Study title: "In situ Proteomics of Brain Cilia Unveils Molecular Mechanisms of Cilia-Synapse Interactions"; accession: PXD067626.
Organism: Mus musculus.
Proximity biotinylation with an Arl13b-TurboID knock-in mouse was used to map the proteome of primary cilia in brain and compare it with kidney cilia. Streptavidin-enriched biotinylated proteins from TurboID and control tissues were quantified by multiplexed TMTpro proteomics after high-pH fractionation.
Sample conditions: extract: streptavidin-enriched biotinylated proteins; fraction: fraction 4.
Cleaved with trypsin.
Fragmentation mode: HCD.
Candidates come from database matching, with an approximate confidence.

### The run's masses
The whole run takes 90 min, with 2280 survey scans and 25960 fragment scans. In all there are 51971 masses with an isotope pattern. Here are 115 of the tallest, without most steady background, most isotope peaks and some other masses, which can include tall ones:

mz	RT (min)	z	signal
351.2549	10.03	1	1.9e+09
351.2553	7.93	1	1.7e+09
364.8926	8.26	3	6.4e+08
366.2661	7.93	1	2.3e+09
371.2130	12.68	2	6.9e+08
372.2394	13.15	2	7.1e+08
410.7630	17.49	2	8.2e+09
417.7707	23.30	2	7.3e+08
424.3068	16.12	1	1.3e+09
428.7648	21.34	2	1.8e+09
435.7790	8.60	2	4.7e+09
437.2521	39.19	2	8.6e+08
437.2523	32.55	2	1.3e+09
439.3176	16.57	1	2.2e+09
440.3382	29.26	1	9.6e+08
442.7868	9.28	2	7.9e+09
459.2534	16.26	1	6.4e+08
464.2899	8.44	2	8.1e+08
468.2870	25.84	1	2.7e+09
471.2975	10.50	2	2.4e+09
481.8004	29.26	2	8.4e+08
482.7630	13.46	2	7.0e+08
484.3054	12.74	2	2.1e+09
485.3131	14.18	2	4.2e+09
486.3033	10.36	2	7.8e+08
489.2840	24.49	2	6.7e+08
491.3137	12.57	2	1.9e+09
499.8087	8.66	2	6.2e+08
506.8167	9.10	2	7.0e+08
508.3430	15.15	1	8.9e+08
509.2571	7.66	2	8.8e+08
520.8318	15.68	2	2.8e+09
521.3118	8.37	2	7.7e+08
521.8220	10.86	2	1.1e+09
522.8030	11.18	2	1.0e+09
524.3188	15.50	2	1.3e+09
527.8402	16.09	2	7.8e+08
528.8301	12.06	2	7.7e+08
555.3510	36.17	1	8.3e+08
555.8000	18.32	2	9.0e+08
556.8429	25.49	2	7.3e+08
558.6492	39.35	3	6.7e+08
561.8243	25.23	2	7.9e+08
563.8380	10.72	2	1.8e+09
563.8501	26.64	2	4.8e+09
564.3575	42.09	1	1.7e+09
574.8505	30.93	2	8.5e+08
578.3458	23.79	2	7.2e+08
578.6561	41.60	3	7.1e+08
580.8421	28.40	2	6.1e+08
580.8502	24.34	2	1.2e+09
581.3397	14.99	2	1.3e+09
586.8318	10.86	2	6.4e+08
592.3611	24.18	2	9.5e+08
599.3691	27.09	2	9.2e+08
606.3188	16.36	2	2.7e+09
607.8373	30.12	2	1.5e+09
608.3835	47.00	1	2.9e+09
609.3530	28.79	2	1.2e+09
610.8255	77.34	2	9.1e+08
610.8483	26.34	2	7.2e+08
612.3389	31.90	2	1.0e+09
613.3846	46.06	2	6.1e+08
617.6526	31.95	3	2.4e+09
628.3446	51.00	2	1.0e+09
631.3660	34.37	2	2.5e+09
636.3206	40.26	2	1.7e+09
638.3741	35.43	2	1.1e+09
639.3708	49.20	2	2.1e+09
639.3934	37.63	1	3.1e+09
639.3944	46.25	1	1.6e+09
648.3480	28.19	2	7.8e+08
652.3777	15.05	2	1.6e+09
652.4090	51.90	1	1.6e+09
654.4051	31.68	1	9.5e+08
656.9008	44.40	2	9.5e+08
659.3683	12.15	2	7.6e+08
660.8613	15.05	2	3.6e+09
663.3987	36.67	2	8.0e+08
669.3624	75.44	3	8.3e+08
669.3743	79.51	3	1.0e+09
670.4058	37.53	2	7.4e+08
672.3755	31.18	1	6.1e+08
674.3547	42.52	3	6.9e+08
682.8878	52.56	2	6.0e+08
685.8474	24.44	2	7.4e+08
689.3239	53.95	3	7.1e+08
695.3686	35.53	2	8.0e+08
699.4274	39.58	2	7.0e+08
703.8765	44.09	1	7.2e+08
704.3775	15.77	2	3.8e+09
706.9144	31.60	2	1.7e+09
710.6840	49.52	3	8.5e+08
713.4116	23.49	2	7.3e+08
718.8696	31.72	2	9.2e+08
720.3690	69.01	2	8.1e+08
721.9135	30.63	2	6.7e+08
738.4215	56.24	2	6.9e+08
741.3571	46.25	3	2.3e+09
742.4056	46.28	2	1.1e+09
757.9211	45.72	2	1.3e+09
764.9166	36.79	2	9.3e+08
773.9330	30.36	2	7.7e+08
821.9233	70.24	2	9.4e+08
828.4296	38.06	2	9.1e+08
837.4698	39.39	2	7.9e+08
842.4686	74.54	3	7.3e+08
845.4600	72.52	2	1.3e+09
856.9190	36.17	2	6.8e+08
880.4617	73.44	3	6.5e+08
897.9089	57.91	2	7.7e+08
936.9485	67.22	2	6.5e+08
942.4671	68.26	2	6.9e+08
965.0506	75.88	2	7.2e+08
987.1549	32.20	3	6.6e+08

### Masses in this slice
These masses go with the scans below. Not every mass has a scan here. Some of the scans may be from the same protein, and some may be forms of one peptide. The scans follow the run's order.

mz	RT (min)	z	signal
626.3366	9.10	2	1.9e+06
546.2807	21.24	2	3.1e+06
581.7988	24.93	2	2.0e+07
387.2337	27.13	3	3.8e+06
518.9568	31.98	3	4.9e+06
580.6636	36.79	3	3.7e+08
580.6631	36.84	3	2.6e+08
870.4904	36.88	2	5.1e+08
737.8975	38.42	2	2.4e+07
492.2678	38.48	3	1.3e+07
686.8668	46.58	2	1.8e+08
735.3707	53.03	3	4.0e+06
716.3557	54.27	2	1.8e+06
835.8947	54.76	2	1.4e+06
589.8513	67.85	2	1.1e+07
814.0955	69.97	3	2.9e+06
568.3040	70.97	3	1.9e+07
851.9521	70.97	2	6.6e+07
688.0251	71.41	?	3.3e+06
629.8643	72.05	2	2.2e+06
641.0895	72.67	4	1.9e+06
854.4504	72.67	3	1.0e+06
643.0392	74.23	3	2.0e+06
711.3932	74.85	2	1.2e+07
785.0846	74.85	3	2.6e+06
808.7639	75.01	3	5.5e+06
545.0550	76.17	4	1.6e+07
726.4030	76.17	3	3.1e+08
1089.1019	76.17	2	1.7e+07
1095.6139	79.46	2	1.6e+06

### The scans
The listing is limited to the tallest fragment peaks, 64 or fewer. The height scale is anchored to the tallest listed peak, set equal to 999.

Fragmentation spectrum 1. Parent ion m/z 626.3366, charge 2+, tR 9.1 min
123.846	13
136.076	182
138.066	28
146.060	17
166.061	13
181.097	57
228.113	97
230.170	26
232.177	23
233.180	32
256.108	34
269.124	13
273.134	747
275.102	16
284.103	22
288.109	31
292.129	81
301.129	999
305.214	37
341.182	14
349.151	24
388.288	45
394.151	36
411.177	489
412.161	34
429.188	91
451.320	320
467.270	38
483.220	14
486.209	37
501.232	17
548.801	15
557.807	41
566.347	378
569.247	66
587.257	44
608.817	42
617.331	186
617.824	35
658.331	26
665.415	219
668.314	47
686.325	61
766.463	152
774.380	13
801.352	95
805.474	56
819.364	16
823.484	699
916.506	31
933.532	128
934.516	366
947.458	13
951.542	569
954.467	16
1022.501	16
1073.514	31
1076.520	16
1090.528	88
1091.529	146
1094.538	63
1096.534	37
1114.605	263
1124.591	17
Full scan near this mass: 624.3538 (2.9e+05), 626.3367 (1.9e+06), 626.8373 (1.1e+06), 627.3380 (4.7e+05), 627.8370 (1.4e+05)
Proposed peptides:
1. HYQGTVDK[TMTpro] - 99%
Fragment matches:
136.076	imm Y
273.134	a(2)
292.129	int YQ
301.129	b(2)
305.214	whole tag
349.151	int YQG
411.177	b(3)-H2O
412.161	b(3)-NH3
429.188	b(3)
451.320	y(1)
467.270	y(6)-H2O^2
486.209	b(4)
548.801	y(7)-H2O^2
557.807	y(7)^2
566.347	y(2)
569.247	b(5)-H2O
587.257	b(5)
617.331	prec-H2O^2
617.824	prec-NH3^2
658.331	a(6)
665.415	y(3)
668.314	b(6)-H2O
686.325	b(6)
766.463	y(4)
801.352	b(7)
805.474	y(5)-H2O
823.484	y(5)
933.532	y(6)-H2O
934.516	y(6)-NH3
951.542	y(6)
1114.605	y(7)

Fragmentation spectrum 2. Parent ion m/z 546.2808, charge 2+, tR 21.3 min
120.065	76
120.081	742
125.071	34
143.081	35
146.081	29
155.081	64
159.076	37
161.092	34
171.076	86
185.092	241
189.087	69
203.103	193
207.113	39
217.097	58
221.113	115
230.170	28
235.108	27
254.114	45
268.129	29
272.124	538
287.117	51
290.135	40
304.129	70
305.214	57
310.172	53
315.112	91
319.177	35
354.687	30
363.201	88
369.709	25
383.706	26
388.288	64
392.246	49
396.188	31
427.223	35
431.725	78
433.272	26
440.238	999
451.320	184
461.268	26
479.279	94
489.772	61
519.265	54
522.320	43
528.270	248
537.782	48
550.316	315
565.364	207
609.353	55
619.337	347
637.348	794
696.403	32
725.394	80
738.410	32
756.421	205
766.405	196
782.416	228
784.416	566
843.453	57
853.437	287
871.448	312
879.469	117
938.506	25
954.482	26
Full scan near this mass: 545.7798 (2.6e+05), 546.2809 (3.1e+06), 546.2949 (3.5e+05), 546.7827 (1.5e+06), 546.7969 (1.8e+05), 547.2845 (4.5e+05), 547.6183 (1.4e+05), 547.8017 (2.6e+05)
Proposed peptides:
1. [TMTpro]-SSASFSTT - 99%
Fragment matches:
120.065	y(1)
120.081	imm F
159.076	int SA
161.092	int ST-CO
171.076	int ST-H2O
189.087	int ST
203.103	y(2)-H2O
207.113	int SF-CO
217.097	int SF-H2O
221.113	y(2)
235.108	int SF
290.135	y(3)-H2O
305.214	whole tag
392.246	b(1)
461.268	b(2)-H2O
479.279	b(2)
522.320	a(3)
550.316	b(3)
609.353	a(4)
619.337	b(4)-H2O
637.348	b(4)
756.421	a(5)
766.405	b(5)-H2O
784.416	b(5)
843.453	a(6)
853.437	b(6)-H2O
871.448	b(6)
954.482	b(7)-H2O

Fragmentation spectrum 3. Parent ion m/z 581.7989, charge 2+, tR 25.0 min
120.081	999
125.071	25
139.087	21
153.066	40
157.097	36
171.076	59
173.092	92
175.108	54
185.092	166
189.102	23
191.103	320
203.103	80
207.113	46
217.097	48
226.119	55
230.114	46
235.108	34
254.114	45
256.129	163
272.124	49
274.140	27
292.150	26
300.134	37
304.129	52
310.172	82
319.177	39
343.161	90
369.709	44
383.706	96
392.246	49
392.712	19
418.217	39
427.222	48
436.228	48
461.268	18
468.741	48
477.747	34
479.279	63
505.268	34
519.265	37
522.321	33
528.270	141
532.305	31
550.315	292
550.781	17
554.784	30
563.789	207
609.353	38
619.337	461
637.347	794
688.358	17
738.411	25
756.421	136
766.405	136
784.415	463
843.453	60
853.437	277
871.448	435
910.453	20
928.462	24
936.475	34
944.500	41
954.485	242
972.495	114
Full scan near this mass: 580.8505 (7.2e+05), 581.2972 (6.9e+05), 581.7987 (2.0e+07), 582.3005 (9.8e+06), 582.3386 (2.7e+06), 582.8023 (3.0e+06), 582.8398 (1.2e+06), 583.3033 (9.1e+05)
Relative to scan 2, this peptide measures about 71.04 Da heavier. Recurring here: scan 2's b(1), b(2), b(3), b(4), b(5) and b(6). Shifted by that mass: that scan's y(1) to 191.103 (y(2) here), y(2) to 292.150 (y(3) here).
Proposed peptides:
1. [TMTpro]-SSASFSTTA - 99%
Fragment matches:
120.081	imm F
173.092	y(2)-H2O
175.108	int TT-CO
185.092	int TT-H2O
191.103	y(2)
203.103	int TT
207.113	int SF-CO
217.097	int SF-H2O
235.108	int SF
274.140	y(3)-H2O
292.150	y(3)
392.246	b(1)
461.268	b(2)-H2O
479.279	b(2)
522.321	a(3)
532.305	b(3)-H2O
550.315	b(3)
609.353	a(4)
619.337	b(4)-H2O
637.347	b(4)
756.421	a(5)
766.405	b(5)-H2O
784.415	b(5)
843.453	a(6)
853.437	b(6)-H2O
871.448	b(6)
944.500	a(7)
954.485	b(7)-H2O
972.495	b(7)

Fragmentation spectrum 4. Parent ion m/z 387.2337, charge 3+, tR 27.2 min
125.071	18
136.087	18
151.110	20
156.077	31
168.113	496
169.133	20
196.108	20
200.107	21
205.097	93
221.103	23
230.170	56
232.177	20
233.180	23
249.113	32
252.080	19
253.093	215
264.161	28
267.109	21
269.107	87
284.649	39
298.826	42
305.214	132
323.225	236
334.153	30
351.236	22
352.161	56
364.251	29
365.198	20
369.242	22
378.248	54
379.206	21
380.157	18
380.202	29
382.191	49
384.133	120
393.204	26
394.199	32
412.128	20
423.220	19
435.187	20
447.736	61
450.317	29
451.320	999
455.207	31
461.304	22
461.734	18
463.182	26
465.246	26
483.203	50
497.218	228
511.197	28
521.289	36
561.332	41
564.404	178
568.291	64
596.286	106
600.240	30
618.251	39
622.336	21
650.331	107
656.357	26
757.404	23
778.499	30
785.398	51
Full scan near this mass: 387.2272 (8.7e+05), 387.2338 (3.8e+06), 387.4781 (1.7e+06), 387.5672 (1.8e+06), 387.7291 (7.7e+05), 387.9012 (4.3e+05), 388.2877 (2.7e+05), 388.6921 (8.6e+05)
Proposed peptides:
1. IMHDVIK[TMTpro] - 85%
Fragment matches:
249.113	b(4)^2
305.214	whole tag
352.161	int HDV
382.191	b(3)
384.133	int MHD
451.320	y(1)
465.246	int HDVI
483.203	int MHDV
497.218	b(4)
564.404	y(2)
568.291	a(5)
596.286	b(5)
778.499	y(4)

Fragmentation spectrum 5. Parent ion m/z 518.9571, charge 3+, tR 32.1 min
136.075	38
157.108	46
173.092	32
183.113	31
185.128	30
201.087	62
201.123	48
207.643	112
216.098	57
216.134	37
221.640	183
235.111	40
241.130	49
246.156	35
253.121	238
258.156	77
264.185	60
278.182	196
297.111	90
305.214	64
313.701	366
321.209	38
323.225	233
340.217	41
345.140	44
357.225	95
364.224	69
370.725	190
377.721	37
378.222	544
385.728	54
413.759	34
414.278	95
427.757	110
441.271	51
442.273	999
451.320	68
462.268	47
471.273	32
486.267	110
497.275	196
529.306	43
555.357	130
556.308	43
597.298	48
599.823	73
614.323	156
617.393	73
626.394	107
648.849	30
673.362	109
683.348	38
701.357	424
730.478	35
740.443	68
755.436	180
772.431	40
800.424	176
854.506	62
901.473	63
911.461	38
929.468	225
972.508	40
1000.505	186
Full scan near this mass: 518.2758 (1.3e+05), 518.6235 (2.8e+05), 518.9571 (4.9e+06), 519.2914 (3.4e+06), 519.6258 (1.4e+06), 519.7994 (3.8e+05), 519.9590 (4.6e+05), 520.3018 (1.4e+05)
Proposed peptides:
1. [TMTpro]-HIAEVSQEVT[Dehydrated]R - 65%
Fragment matches:
157.108	y(1)-H2O
173.092	int AE-CO
183.113	int VT[Dehydrated]
185.128	int IA
201.087	int AE
216.098	int SQ
221.640	b(1)^2
241.130	y(2)-NH3
258.156	y(2)
278.182	b(2)^2
305.214	whole tag
313.701	b(3)^2
345.140	int SQE
357.225	y(3)
378.222	b(4)^2
414.278	a(1)
427.757	b(5)^2
442.273	b(1)
462.268	b(6)-H2O^2
471.273	b(6)^2
486.267	y(4)
555.357	b(2)
597.298	y(5)-NH3
599.823	b(8)^2
614.323	y(5)
626.394	b(3)
683.348	y(6)-H2O
701.357	y(6)
755.436	b(4)
800.424	y(7)
854.506	b(5)
911.461	y(8)-H2O
929.468	y(8)
1000.505	y(9)

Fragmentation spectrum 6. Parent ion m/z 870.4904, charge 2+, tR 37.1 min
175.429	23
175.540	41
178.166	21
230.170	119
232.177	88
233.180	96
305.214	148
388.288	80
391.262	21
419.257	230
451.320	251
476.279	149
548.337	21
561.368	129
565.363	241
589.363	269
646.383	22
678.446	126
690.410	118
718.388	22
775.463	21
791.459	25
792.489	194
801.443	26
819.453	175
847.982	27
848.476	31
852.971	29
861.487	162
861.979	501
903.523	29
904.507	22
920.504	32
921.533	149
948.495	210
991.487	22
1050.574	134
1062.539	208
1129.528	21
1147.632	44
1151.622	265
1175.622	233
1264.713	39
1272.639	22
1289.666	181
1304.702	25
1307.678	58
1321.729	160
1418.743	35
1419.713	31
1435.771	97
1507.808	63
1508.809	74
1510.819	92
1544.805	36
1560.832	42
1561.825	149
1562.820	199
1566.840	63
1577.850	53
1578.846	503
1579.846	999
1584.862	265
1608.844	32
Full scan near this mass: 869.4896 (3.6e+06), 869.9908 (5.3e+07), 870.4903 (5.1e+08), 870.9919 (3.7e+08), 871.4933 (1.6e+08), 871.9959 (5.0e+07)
Proposed peptides:
1. [TMTpro]-NGITEENLNK[TMTpro] - 99%
Fragment matches:
305.214	whole tag
391.262	a(1)
419.257	b(1)
451.320	y(1)
476.279	b(2)
548.337	y(2)-NH3
561.368	a(3)
565.363	y(2)
589.363	b(3)
678.446	y(3)
690.410	b(4)
775.463	y(4)-NH3
791.459	a(5)
792.489	y(4)
801.443	b(5)-H2O
819.453	b(5)
861.487	prec-H2O^2
861.979	prec-NH3^2
903.523	y(5)-H2O
904.507	y(5)-NH3
920.504	a(6)
921.533	y(5)
948.495	b(6)
1050.574	y(6)
1062.539	b(7)
1147.632	a(8)
1151.622	y(7)
1175.622	b(8)
1264.713	y(8)
1272.639	b(9)-NH3
1289.666	b(9)
1304.702	y(9)-NH3
1321.729	y(9)

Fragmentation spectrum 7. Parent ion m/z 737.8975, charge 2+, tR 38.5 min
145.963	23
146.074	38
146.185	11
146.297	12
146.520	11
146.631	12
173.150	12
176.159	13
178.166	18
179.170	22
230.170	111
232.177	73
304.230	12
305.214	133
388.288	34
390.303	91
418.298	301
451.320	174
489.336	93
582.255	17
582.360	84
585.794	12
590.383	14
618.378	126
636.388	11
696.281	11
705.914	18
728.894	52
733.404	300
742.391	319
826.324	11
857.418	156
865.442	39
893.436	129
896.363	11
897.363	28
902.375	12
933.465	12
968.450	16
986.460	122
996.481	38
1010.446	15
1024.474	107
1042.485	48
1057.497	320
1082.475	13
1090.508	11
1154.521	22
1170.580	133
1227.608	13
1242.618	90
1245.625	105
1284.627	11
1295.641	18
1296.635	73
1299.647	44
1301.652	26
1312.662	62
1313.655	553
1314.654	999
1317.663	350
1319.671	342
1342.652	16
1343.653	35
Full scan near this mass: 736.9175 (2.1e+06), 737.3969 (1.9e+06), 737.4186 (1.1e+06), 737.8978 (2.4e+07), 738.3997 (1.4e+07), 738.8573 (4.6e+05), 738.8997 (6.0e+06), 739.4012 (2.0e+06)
Proposed peptides:
1. [TMTpro]-LAEDC[Carbamidomethyl]MK[TMTpro] - 99%
Fragment matches:
305.214	whole tag
390.303	a(1)
418.298	b(1)
451.320	y(1)
489.336	b(2)
582.360	y(2)
590.383	a(3)
618.378	b(3)
728.894	prec-H2O^2
733.404	b(4)
742.391	y(3)
857.418	y(4)
865.442	a(5)
893.436	b(5)
968.450	y(5)-H2O
986.460	y(5)
996.481	a(6)
1024.474	b(6)
1057.497	y(6)

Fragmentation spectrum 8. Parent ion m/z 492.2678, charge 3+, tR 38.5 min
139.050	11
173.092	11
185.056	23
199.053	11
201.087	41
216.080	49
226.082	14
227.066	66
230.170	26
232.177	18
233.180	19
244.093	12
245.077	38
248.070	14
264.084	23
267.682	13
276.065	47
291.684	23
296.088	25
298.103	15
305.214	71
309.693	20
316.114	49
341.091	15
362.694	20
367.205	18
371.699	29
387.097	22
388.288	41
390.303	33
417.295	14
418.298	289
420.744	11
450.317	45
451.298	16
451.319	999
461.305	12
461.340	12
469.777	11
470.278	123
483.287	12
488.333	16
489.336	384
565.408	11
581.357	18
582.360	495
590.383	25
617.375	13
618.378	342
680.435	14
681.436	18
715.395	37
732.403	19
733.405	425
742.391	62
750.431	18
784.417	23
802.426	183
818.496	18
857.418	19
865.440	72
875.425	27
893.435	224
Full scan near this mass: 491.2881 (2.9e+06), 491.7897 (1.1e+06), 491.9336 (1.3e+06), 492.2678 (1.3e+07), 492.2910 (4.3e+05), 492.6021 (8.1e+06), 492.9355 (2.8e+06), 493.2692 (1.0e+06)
The same neutral mass as scan 7, at another charge and at about the same time. Recurring here: that scan's b(2), b(3), b(4), b(5), y(1), y(2), y(3) and y(4).
Proposed peptides:
1. [TMTpro]-LAEDC[Carbamidomethyl]MK[TMTpro] - 99%
Fragment matches:
173.092	int AE-CO
201.087	int AE
227.066	int ED-H2O
245.077	int ED
248.070	int DC[Carbamidomethyl]-CO
276.065	int DC[Carbamidomethyl]
291.684	y(2)^2
298.103	int AED-H2O
305.214	whole tag
316.114	int AED
371.699	y(3)^2
390.303	a(1)
418.298	b(1)
451.319	y(1)
461.340	a(2)
489.336	b(2)
582.360	y(2)
590.383	a(3)
618.378	b(3)
715.395	b(4)-H2O
733.405	b(4)
742.391	y(3)
857.418	y(4)
865.440	a(5)
875.425	b(5)-H2O
893.435	b(5)

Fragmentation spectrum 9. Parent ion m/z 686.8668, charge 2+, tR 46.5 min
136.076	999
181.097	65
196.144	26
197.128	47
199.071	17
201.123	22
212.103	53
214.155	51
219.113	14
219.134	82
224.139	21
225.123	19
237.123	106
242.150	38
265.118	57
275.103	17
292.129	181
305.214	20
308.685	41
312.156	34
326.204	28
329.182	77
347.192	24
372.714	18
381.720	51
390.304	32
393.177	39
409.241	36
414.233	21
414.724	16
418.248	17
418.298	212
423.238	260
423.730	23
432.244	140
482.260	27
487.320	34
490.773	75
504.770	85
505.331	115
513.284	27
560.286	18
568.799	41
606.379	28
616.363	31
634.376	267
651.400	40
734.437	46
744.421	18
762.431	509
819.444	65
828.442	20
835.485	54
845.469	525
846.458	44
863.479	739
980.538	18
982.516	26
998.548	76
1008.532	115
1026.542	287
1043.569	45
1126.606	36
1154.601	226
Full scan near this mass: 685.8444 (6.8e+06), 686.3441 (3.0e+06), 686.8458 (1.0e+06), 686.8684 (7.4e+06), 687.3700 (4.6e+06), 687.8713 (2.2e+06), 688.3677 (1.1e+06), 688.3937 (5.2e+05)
Proposed peptides:
1. [TMTpro]-ISEQTYQLS - 99%
Fragment matches:
136.076	imm Y
201.123	y(2)-H2O
214.155	int QL-CO
219.134	y(2)
237.123	int TY-CO
242.150	int QL
265.118	int TY
292.129	int YQ
305.214	whole tag
329.182	y(3)-H2O
347.192	y(3)
390.304	a(1)
393.177	int QTY
418.298	b(1)
487.320	b(2)-H2O
505.331	b(2)
606.379	a(3)
616.363	b(3)-H2O
634.376	b(3)
734.437	a(4)
744.421	b(4)-H2O
762.431	b(4)
835.485	a(5)
845.469	b(5)-H2O
846.458	b(5)-NH3
863.479	b(5)
998.548	a(6)
1008.532	b(6)-H2O
1026.542	b(6)
1126.606	a(7)
1154.601	b(7)

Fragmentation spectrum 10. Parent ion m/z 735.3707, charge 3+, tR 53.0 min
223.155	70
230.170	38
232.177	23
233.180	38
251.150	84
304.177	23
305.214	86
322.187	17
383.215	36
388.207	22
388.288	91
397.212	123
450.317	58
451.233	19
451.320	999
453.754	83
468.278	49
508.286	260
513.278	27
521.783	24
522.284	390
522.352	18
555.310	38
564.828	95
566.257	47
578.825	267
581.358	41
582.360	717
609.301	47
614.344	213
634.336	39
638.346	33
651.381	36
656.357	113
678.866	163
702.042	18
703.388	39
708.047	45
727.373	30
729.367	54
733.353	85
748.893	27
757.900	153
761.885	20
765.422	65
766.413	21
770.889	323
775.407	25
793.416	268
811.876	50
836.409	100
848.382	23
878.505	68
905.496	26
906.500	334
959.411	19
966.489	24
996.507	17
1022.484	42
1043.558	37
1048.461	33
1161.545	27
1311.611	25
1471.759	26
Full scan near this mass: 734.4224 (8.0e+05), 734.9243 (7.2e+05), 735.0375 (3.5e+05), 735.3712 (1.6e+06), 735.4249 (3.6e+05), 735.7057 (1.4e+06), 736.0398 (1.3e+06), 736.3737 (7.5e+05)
Proposed peptides:
1. [TMTpro]-YSTHLHLAEDC[Trioxidation]MK[TMTpro] - 90%
Fragment matches:
223.155	int HL-CO
251.150	int HL
305.214	whole tag
322.187	int HLA
388.207	b(4)-H2O^2
397.212	b(4)^2
451.233	int HLAE
451.320	y(1)
453.754	b(5)^2
468.278	b(1)
513.278	b(6)-H2O^2
522.284	b(6)^2
555.310	b(2)
578.825	b(7)^2
582.360	y(2)
614.344	b(8)^2
638.346	b(3)-H2O
656.357	b(3)
678.866	b(9)^2
727.373	b(10)-H2O^2
729.367	prec-H2O^3
733.353	y(3)
765.422	a(4)
775.407	b(4)-H2O
793.416	b(4)
811.876	b(11)^2
848.382	y(4)
878.505	a(5)
906.500	b(5)
959.411	y(5)-H2O
1043.558	b(6)
1048.461	y(6)
1161.545	y(7)
1471.759	b(10)

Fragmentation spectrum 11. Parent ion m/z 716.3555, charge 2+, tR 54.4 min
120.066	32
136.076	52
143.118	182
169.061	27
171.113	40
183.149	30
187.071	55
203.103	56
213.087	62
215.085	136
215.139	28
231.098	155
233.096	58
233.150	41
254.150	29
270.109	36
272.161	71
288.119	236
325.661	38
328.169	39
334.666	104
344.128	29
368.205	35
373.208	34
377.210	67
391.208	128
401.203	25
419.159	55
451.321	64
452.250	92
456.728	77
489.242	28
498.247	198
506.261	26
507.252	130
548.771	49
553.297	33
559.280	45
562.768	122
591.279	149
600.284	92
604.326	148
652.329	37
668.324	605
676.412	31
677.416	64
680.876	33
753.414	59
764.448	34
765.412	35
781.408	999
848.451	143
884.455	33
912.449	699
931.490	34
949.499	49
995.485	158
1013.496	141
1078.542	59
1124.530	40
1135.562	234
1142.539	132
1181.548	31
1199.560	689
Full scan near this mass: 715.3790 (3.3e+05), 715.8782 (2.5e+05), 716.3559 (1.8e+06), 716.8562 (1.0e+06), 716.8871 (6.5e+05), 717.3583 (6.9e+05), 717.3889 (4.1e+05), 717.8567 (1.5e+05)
Proposed peptides:
1. [TMTpro]-M[Oxidation]TDIMTEGIT - 99%
Fragment matches:
120.066	y(1)
143.118	int GI-CO
169.061	int EG-H2O
171.113	int GI
187.071	int EG
203.103	int TE-CO
213.087	int TE-H2O
215.085	int MT-H2O
215.139	y(2)-H2O
231.098	int TE
233.096	int MT
233.150	y(2)
270.109	int TEG-H2O
272.161	y(3)-H2O
288.119	int TEG
401.203	y(4)-H2O
419.159	int MTEG
452.250	b(1)
553.297	b(2)
604.326	b(3)-CH4SO
668.324	b(3)
753.414	a(4)
781.408	b(4)
848.451	b(5)-CH4SO
884.455	a(5)
912.449	b(5)
949.499	b(6)-CH4SO
995.485	b(6)-H2O
1013.496	b(6)
1078.542	b(7)-CH4SO
1124.530	b(7)-H2O
1135.562	b(8)-CH4SO
1142.539	b(7)
1181.548	b(8)-H2O
1199.560	b(8)

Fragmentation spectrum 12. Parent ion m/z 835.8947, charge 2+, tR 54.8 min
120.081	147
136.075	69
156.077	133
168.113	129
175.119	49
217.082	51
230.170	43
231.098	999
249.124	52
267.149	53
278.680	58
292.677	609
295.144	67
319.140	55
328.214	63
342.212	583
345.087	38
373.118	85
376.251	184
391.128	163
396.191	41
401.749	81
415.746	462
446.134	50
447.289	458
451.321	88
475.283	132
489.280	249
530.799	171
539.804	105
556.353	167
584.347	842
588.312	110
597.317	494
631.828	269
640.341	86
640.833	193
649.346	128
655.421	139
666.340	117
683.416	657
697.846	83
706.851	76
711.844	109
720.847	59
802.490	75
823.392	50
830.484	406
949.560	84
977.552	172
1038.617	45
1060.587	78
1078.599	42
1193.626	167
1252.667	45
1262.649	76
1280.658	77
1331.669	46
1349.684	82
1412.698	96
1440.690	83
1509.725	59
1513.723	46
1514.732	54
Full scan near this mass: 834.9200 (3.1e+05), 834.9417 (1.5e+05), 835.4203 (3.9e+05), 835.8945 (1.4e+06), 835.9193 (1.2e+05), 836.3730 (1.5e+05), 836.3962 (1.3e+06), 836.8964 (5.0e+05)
Proposed peptides:
1. [TMTpro]-AAHVFFTDSC[Carbamidomethyl]PD - 99%
Fragment matches:
120.081	imm F
217.082	int TD
231.098	y(2)
249.124	int FT
267.149	int FF-CO
295.144	int FF
373.118	y(3)-H2O
376.251	b(1)
391.128	y(3)
396.191	int FFT
447.289	b(2)
489.280	b(6)^2
530.799	b(7)-H2O^2
539.804	b(7)^2
556.353	a(3)
584.347	b(3)
588.312	b(8)-H2O^2
597.317	b(8)^2
631.828	b(9)-H2O^2
640.833	b(9)^2
655.421	a(4)
683.416	b(4)
711.844	b(10)-H2O^2
720.847	b(10)^2
802.490	a(5)
830.484	b(5)
949.560	a(6)
977.552	b(6)
1060.587	b(7)-H2O
1078.599	b(7)
1193.626	b(8)
1252.667	a(9)
1262.649	b(9)-H2O
1280.658	b(9)
1412.698	a(10)
1440.690	b(10)

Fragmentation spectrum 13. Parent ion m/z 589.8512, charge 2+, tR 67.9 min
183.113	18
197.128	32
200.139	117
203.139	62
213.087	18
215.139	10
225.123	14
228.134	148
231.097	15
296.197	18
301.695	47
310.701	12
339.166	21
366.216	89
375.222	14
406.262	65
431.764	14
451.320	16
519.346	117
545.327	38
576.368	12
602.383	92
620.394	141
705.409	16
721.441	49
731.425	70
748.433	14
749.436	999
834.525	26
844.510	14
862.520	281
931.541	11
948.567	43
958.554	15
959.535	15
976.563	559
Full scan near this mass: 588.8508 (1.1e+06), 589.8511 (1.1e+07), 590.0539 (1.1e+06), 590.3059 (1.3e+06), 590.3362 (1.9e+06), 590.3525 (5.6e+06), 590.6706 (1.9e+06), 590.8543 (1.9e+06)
Proposed peptides:
1. [TMTpro]-TLTEINIA - 99%
Fragment matches:
197.128	int LT-H2O
200.139	int IN-CO
203.139	y(2)
213.087	int TE-H2O
215.139	int LT
228.134	int IN
231.097	int TE
406.262	b(1)
519.346	b(2)
602.383	b(3)-H2O
620.394	b(3)
721.441	a(4)
731.425	b(4)-H2O
749.436	b(4)
834.525	a(5)
844.510	b(5)-H2O
862.520	b(5)
948.567	a(6)
958.554	b(6)-H2O
959.535	b(6)-NH3
976.563	b(6)

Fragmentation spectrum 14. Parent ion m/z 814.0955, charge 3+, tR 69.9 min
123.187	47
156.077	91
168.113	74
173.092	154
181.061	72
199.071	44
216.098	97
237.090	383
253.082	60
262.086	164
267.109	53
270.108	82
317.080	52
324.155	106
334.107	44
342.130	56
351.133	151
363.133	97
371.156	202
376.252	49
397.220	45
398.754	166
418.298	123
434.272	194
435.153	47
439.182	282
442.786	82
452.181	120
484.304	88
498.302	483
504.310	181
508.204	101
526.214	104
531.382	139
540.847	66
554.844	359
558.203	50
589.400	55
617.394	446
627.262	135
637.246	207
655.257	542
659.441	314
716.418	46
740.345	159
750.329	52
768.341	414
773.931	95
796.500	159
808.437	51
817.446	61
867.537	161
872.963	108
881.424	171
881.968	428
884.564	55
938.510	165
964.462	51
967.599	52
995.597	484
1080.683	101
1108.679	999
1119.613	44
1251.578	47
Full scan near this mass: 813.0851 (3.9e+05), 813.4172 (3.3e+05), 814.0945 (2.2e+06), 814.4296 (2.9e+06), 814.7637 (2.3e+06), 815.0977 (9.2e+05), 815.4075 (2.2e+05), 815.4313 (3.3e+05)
Proposed peptides:
1. [TMTpro]-LIQHAQIPPEDSEIITNM[Oxidation]A - 99%
Fragment matches:
173.092	y(2)-CH4SO
216.098	int TN
237.090	y(2)
262.086	int NM[Oxidation]
324.155	int PPE
334.107	y(3)-NH3
342.130	int PED
351.133	y(3)
363.133	int TNM[Oxidation]
398.754	b(4)^2
418.298	b(1)
434.272	b(5)^2
435.153	y(4)-NH3
439.182	int PPED
452.181	y(4)
498.302	b(6)^2
526.214	int PPEDS
531.382	b(2)
554.844	b(7)^2
558.203	int PEDSE
655.257	int PPEDSE
659.441	b(3)
716.418	b(10)^2
773.931	b(11)^2
796.500	b(4)
808.437	b(12)-H2O^2
817.446	b(12)^2
867.537	b(5)
872.963	b(13)-H2O^2
881.968	b(13)^2
938.510	b(14)^2
967.599	a(6)
995.597	b(6)
1080.683	a(7)
1108.679	b(7)

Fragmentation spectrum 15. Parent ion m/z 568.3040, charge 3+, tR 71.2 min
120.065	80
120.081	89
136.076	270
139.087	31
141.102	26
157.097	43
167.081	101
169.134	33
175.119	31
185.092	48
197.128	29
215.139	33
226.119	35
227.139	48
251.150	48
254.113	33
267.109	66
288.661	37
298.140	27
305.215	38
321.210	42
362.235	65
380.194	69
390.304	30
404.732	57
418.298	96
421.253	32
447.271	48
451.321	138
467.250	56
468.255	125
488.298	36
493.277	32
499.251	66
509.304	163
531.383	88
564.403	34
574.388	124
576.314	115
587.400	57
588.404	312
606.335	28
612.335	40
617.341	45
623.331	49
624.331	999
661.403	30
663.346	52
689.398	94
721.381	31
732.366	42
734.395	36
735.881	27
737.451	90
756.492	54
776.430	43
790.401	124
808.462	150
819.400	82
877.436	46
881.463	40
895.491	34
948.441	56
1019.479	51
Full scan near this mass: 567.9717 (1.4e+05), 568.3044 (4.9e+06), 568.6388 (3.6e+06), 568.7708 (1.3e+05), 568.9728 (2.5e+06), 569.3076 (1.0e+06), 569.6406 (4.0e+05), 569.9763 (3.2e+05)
Proposed peptides:
1. [TMTpro]-GFDPSSPVLHELT - 99%
Fragment matches:
120.065	y(1)
120.081	imm F
215.139	y(2)-H2O
305.215	whole tag
362.235	b(1)
380.194	int LHE
404.732	y(7)^2
447.271	int PVLH
493.277	int LHEL
499.251	y(4)
509.304	b(2)
576.314	int PVLHE
612.335	y(5)
624.331	b(3)
689.398	int PVLHEL
721.381	b(4)
735.881	b(11)^2
790.401	b(5)-H2O
808.462	y(7)
877.436	b(6)-H2O
895.491	y(8)

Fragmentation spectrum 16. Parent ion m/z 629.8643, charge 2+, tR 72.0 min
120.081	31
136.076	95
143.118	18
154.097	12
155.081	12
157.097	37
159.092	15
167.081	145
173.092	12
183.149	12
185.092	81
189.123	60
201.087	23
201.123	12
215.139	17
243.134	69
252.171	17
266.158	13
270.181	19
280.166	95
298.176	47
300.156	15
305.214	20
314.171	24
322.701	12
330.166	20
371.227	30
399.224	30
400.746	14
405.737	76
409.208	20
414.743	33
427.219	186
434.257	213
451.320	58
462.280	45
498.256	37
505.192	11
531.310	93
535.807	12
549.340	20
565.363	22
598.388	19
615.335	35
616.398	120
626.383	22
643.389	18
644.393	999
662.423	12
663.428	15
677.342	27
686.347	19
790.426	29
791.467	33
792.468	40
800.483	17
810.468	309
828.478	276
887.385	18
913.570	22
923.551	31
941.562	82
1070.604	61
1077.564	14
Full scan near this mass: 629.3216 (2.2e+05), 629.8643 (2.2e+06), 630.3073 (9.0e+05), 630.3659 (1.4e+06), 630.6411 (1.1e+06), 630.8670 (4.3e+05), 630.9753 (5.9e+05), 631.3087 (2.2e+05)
Proposed peptides:
1. [TMTpro]-EPLPSLEAV - 99%
Fragment matches:
157.097	int PS-CO
167.081	int PS-H2O
173.092	int EA-CO
185.092	int PS
189.123	y(2)
201.087	int EA
201.123	int SL
215.139	int LE-CO
243.134	int LE
280.166	int LPS-H2O
298.176	int LPS
300.156	y(3)-H2O
305.214	whole tag
314.171	int LEA
330.166	int SLE
427.219	int PSLE
434.257	b(1)
498.256	int PSLEA
531.310	b(2)
615.335	y(6)
616.398	a(3)
626.383	b(3)-H2O
644.393	b(3)
800.483	a(5)
810.468	b(5)-H2O
828.478	b(5)
913.570	a(6)
923.551	b(6)-H2O
941.562	b(6)
1070.604	b(7)

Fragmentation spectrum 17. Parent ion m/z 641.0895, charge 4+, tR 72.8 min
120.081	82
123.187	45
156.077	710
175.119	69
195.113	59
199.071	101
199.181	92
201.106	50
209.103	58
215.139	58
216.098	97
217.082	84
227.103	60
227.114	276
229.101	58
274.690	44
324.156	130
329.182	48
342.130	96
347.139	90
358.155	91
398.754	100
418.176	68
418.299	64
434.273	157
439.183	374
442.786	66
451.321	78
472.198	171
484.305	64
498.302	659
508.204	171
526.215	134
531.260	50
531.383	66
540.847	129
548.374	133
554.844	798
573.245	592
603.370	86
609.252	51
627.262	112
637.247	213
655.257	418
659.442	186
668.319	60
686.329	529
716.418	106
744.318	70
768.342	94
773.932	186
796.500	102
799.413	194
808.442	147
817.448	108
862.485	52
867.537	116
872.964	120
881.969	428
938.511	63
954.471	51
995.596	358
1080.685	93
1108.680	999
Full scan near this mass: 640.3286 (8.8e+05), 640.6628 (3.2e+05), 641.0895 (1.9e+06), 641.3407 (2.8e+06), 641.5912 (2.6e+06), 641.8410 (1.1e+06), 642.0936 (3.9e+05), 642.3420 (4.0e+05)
Against scan 14, the neutral mass is about 121.06 Da heavier. The peaks in common include scan 14's b(6)^2, b(7), b(7)^2, b(10)^2, b(11)^2, b(12)^2, b(13)^2 and b(14)^2. Shifted by that mass: scan 14's y(2) to 358.155 (y(3) here), y(3) to 472.198 (y(4) here), y(4) to 573.245 (y(5) here).
Proposed peptides:
1. [TMTpro]-LIQHAQIPPEDSEIITNMAH - 99%
Fragment matches:
156.077	y(1)
195.113	int PP
199.071	int SE-H2O
209.103	y(2)-H2O
215.139	int IT
216.098	int TN
217.082	int SE
227.103	int PE
227.114	y(2)
324.156	int PPE
329.182	int ITN
342.130	int PED
347.139	int TNM
358.155	y(3)
398.754	b(4)^2
418.176	int TNMA
418.299	b(1)
434.273	b(5)^2
439.183	int PPED
472.198	y(4)
498.302	b(6)^2
526.215	int PPEDS
531.383	b(2)
554.844	b(7)^2
573.245	y(5)
603.370	b(8)^2
655.257	int PPEDSE
659.442	b(3)
668.319	y(6)-H2O
686.329	y(6)
716.418	b(10)^2
773.932	b(11)^2
796.500	b(4)
799.413	y(7)
808.442	b(12)-H2O^2
817.448	b(12)^2
867.537	b(5)
872.964	b(13)-H2O^2
881.969	b(13)^2
938.511	b(14)^2
995.596	b(6)
1080.685	a(7)
1108.680	b(7)

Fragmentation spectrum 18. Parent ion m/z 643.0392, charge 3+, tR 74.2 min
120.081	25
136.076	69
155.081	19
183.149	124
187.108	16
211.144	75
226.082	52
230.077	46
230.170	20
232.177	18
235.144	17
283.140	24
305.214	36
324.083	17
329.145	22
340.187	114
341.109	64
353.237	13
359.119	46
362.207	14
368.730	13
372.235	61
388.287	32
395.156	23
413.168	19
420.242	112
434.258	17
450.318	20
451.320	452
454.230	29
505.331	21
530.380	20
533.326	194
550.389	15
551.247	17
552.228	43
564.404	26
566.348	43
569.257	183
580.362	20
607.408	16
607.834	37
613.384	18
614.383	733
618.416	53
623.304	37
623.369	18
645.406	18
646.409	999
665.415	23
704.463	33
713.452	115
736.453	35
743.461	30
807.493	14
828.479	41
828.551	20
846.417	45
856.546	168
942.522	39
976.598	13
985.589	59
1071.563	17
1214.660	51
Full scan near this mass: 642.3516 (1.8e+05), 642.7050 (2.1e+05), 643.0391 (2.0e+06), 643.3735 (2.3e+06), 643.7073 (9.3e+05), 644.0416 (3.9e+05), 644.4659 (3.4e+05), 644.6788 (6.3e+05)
Proposed peptides:
1. [TMTpro]-DLLPIENDVYK[TMTpro] - 99%
Fragment matches:
136.076	imm Y
183.149	int LP-CO
211.144	int LP
230.077	int ND
305.214	whole tag
329.145	int NDV
340.187	int PIE
341.109	int END-H2O
359.119	int END
420.242	b(1)
451.320	y(1)
454.230	int PIEN
505.331	a(2)
533.326	b(2)
569.257	int PIEND
614.383	y(2)
618.416	a(3)
646.409	b(3)
713.452	y(3)
743.461	b(4)
828.479	y(4)
828.551	a(5)
856.546	b(5)
942.522	y(5)
985.589	b(6)
1071.563	y(6)
1214.660	b(8)

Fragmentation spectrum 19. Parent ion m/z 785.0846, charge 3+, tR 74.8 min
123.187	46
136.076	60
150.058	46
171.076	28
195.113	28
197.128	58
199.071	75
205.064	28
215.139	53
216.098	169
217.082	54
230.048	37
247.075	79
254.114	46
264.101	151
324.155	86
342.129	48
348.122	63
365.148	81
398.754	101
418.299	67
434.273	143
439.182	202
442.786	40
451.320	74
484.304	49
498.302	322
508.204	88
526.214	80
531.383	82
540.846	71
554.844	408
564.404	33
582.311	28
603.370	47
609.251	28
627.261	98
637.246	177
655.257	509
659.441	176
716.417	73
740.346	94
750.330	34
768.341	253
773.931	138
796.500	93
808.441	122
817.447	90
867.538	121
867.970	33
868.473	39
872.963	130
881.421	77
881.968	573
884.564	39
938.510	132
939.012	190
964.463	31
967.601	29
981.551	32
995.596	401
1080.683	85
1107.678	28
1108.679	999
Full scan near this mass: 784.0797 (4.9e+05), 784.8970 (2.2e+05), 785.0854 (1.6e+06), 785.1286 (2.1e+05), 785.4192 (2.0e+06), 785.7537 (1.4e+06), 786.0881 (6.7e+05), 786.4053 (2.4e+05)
Relative to scan 17, this peptide measures about 208.10 Da lighter. Shared peaks include that scan's b(7), b(7)^2, b(8)^2, b(10)^2, b(11)^2, b(12)^2, b(13)^2 and b(14)^2. Moved by the same mass: that scan's y(3) to 150.058 (y(1) here), y(4) to 264.101 (y(2) here), y(5) to 365.148 (y(3) here).
Proposed peptides:
1. [TMTpro]-LIQHAQIPPEDSEIITNM - 99%
Fragment matches:
150.058	y(1)
195.113	int PP
197.128	int IT-H2O
199.071	int SE-H2O
215.139	int IT
216.098	int TN
217.082	int SE
247.075	y(2)-NH3
264.101	y(2)
324.155	int PPE
342.129	int PED
348.122	y(3)-NH3
365.148	y(3)
398.754	b(4)^2
418.299	b(1)
434.273	b(5)^2
439.182	int PPED
498.302	b(6)^2
526.214	int PPEDS
531.383	b(2)
554.844	b(7)^2
603.370	b(8)^2
655.257	int PPEDSE
659.441	b(3)
716.417	b(10)^2
773.931	b(11)^2
796.500	b(4)
808.441	b(12)-H2O^2
817.447	b(12)^2
867.538	b(5)
872.963	b(13)-H2O^2
881.968	b(13)^2
938.510	b(14)^2
939.012	b(14)^2 M+1
967.601	a(6)
995.596	b(6)
1080.683	a(7)
1108.679	b(7)

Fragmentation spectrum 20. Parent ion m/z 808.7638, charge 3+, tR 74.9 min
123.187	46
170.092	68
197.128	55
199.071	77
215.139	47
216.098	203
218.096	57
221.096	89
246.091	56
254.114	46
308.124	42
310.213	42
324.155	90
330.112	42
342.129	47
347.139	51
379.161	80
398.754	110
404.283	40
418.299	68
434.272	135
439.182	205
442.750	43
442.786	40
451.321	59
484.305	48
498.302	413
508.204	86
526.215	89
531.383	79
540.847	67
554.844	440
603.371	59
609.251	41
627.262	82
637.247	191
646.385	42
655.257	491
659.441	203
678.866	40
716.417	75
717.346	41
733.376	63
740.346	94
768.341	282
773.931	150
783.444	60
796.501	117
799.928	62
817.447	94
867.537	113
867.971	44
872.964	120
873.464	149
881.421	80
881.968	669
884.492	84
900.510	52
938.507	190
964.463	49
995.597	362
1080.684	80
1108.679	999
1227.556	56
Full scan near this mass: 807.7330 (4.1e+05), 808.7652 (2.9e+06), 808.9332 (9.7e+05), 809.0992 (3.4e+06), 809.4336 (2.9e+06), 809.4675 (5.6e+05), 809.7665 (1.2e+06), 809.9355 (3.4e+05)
Compared with scan 14, the neutral mass is about 16.00 Da lighter. Recurring here: that scan's b(6)^2, b(7), b(7)^2, b(10)^2, b(11)^2, b(12)^2, b(13)^2 and b(14)^2. Moved by the same mass: that scan's y(2) to 221.096.
Proposed peptides:
1. [TMTpro]-LIQHAQIPPEDSEIITNMA - 99%
Fragment matches:
197.128	int IT-H2O
215.139	int IT
216.098	int TN
218.096	int NM-CO
221.096	y(2)
246.091	int NM
324.155	int PPE
342.129	int PED
347.139	int TNM
398.754	b(4)^2
418.299	b(1)
434.272	b(5)^2
439.182	int PPED
498.302	b(6)^2
526.215	int PPEDS
531.383	b(2)
554.844	b(7)^2
603.371	b(8)^2
655.257	int PPEDSE
659.441	b(3)
716.417	b(10)^2
773.931	b(11)^2
796.501	b(4)
817.447	b(12)^2
867.537	b(5)
872.964	b(13)-H2O^2
873.464	b(13)-H2O^2 M+1
881.968	b(13)^2
938.507	b(14)^2
995.597	b(6)
1080.684	a(7)
1108.679	b(7)

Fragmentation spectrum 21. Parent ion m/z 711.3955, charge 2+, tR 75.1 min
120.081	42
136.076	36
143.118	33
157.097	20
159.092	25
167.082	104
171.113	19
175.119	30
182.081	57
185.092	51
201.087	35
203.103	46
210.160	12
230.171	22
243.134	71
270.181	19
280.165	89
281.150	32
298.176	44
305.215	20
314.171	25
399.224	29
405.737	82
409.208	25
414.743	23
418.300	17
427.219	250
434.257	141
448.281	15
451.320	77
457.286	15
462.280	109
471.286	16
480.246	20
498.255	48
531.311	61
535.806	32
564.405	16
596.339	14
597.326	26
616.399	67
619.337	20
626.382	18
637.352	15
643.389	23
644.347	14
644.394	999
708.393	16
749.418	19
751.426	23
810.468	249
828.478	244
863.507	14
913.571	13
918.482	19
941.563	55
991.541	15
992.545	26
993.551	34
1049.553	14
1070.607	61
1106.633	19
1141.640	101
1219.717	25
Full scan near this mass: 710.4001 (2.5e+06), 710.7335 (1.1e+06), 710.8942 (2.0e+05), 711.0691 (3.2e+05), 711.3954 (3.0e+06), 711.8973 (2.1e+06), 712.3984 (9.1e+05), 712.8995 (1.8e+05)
Against scan 16, the neutral mass is about 163.06 Da heavier. The peaks in common include scan 16's b(1), b(2), b(3), b(5), b(6) and b(7).
Proposed peptides:
1. [TMTpro]-EPLPSLEAVY - 99%
Fragment matches:
136.076	imm Y
143.118	int AV-CO
157.097	int PS-CO
167.082	int PS-H2O
171.113	int AV
182.081	y(1)
185.092	int PS
201.087	int EA
243.134	int LE
280.165	int LPS-H2O
281.150	y(2)
298.176	int LPS
305.215	whole tag
314.171	int LEA
427.219	int PSLE
434.257	b(1)
498.255	int PSLEA
531.311	b(2)
597.326	int PSLEAV
616.399	a(3)
626.382	b(3)-H2O
637.352	int PLPSLE
644.394	b(3)
810.468	b(5)-H2O
828.478	b(5)
913.571	a(6)
941.563	b(6)
1070.607	b(7)
1141.640	b(8)

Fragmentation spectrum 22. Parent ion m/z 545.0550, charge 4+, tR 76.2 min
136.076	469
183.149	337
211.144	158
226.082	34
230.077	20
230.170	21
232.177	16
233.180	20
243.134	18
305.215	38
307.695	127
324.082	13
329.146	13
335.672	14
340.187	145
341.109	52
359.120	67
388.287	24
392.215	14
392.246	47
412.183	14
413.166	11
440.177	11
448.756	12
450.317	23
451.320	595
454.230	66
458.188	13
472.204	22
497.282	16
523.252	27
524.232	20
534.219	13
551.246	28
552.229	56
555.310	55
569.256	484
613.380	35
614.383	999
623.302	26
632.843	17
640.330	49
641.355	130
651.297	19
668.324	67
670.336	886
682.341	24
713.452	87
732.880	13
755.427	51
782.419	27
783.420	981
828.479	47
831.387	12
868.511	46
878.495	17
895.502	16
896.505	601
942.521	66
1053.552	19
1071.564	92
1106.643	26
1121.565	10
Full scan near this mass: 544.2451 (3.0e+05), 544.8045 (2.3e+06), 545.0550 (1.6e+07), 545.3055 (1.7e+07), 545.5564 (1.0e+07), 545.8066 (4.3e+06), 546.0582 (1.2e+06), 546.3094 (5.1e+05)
Compared with scan 18, this peptide measures about 250.10 Da heavier. Shared peaks include scan 18's y(1), y(2), y(3), y(4), y(5) and y(6). Shifted by that mass: that scan's b(1) to 670.336 (b(3) here), b(2) to 783.420 (b(4) here), b(3) to 896.505 (b(5) here), b(5) to 1106.643 (b(7) here).
Proposed peptides:
1. [TMTpro]-SYDLLPIENDVYK[TMTpro] - 99%
Fragment matches:
136.076	imm Y
183.149	int LP-CO
211.144	int LP
230.077	int ND
243.134	int IE
305.215	whole tag
307.695	y(2)^2
329.146	int NDV
340.187	int PIE
341.109	int END-H2O
359.120	int END
392.246	b(1)
451.320	y(1)
454.230	int PIEN
458.188	int ENDV
472.204	int IEND
555.310	b(2)
569.256	int PIEND
614.383	y(2)
632.843	y(8)-NH3^2
641.355	y(8)^2
668.324	int PIENDV
670.336	b(3)
713.452	y(3)
755.427	a(4)
783.420	b(4)
828.479	y(4)
868.511	a(5)
878.495	b(5)-H2O
896.505	b(5)
942.521	y(5)
1053.552	y(6)-H2O
1071.564	y(6)
1106.643	b(7)

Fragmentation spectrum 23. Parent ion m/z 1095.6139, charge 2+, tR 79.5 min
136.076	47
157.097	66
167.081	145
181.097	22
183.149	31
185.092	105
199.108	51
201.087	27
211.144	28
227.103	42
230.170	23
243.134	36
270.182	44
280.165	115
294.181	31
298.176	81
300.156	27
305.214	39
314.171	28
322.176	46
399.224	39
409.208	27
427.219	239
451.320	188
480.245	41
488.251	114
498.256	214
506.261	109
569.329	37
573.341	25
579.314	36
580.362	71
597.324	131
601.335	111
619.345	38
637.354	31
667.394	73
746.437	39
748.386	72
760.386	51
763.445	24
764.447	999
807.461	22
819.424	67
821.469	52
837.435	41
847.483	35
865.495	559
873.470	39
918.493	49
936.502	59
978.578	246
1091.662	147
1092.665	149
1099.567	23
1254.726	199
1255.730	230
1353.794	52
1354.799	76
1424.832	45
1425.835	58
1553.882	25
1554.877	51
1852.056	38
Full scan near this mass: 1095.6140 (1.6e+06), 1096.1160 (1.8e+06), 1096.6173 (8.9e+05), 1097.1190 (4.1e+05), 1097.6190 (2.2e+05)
Proposed peptides:
1. EPLPSLEAVYLITPSEK[TMTpro] - 90%
2. EPLSPLEAVYLITPSEK[TMTpro] - 5%
Fragment matches (top candidate):
136.076	imm Y
157.097	int PS-CO
167.081	int PS-H2O
183.149	int PL-CO
185.092	int PS
199.108	a(2)
201.087	int EA
211.144	int PL
227.103	b(2)
243.134	int LE
280.165	int LPS-H2O
298.176	int LPS
300.156	int EAV
305.214	whole tag
314.171	int LEA
322.176	b(3)-H2O
399.224	int ITPS
427.219	int PSLE
451.320	y(1)
498.256	int PSLEA
506.261	b(5)-H2O
580.362	y(2)
597.324	int PSLEAV
619.345	b(6)-H2O
637.354	b(6)
667.394	y(3)
746.437	y(4)-H2O
748.386	b(7)-H2O
764.447	y(4)
819.424	b(8)-H2O
837.435	b(8)
847.483	y(5)-H2O
865.495	y(5)
918.493	b(9)-H2O
936.502	b(9)
978.578	y(6)
1091.662	y(7)
1092.665	y(7) M+1
1099.567	b(10)
1254.726	y(8)
1255.730	y(8) M+1
1353.794	y(9)
1354.799	y(9) M+1
1424.832	y(10)
1425.835	y(10) M+1
1553.882	y(11)

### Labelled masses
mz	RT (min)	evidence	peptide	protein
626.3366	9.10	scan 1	HYQGTVDK[TMTpro]	Stxbp1
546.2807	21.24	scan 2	[TMTpro]-SSASFSTT	Stxbp1
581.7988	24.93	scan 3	[TMTpro]-SSASFSTTA	Stxbp1
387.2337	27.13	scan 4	IMHDVIK[TMTpro]	Stxbp1
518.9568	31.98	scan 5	[TMTpro]-HIAEVSQEVT[Dehydrated]R (uncertain)	Stxbp1, if the peptide is right
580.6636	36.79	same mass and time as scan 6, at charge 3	[TMTpro]-NGITEENLNK[TMTpro]	Stxbp1
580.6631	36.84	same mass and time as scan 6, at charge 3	[TMTpro]-NGITEENLNK[TMTpro]	Stxbp1
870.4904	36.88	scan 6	[TMTpro]-NGITEENLNK[TMTpro]	Stxbp1
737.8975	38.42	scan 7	[TMTpro]-LAEDC[Carbamidomethyl]MK[TMTpro]	Stxbp1
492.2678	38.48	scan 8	[TMTpro]-LAEDC[Carbamidomethyl]MK[TMTpro]	Stxbp1
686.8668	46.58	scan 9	[TMTpro]-ISEQTYQLS	Stxbp1
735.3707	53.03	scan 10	[TMTpro]-YSTHLHLAEDC[Trioxidation]MK[TMTpro]	Stxbp1
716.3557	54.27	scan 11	[TMTpro]-M[Oxidation]TDIMTEGIT	Stxbp1
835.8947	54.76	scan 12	[TMTpro]-AAHVFFTDSC[Carbamidomethyl]PD	Stxbp1
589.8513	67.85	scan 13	[TMTpro]-TLTEINIA	Stxbp1
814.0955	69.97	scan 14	[TMTpro]-LIQHAQIPPEDSEIITNM[Oxidation]A	Stxbp1
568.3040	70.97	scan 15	[TMTpro]-GFDPSSPVLHELT	Stxbp1
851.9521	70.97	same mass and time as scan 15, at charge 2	[TMTpro]-GFDPSSPVLHELT	Stxbp1
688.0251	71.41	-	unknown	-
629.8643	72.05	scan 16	[TMTpro]-EPLPSLEAV	Stxbp1
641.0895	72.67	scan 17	[TMTpro]-LIQHAQIPPEDSEIITNMAH	Stxbp1
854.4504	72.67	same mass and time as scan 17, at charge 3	[TMTpro]-LIQHAQIPPEDSEIITNMAH	Stxbp1
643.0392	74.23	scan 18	[TMTpro]-DLLPIENDVYK[TMTpro]	Stxbp1
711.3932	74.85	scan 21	[TMTpro]-EPLPSLEAVY	Stxbp1
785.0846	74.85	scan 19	[TMTpro]-LIQHAQIPPEDSEIITNM	Stxbp1
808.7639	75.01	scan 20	[TMTpro]-LIQHAQIPPEDSEIITNMA	Stxbp1
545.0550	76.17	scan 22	[TMTpro]-SYDLLPIENDVYK[TMTpro]	Stxbp1
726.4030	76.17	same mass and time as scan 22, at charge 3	[TMTpro]-SYDLLPIENDVYK[TMTpro]	Stxbp1
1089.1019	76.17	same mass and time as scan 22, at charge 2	[TMTpro]-SYDLLPIENDVYK[TMTpro]	Stxbp1
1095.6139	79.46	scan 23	EPLPSLEAVYLITPSEK[TMTpro]	Stxbp1

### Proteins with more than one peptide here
- Scans 1, 2, 3, 4, 6, 7, 8, 9, 10, 11, 12, 13, 14, 15, 16, 17, 18, 19, 20, 21, 22 and 23: 20 peptides of Syntaxin-binding protein 1 (Stxbp1, O08599). These scans cover residues 14-20, 47-56, 66-82, 101-112, 129-136, 236-248, 253-265, 344-364, 416-445, 468-476 and 506-514 of its 594 residues. Scan 5 may belong here too.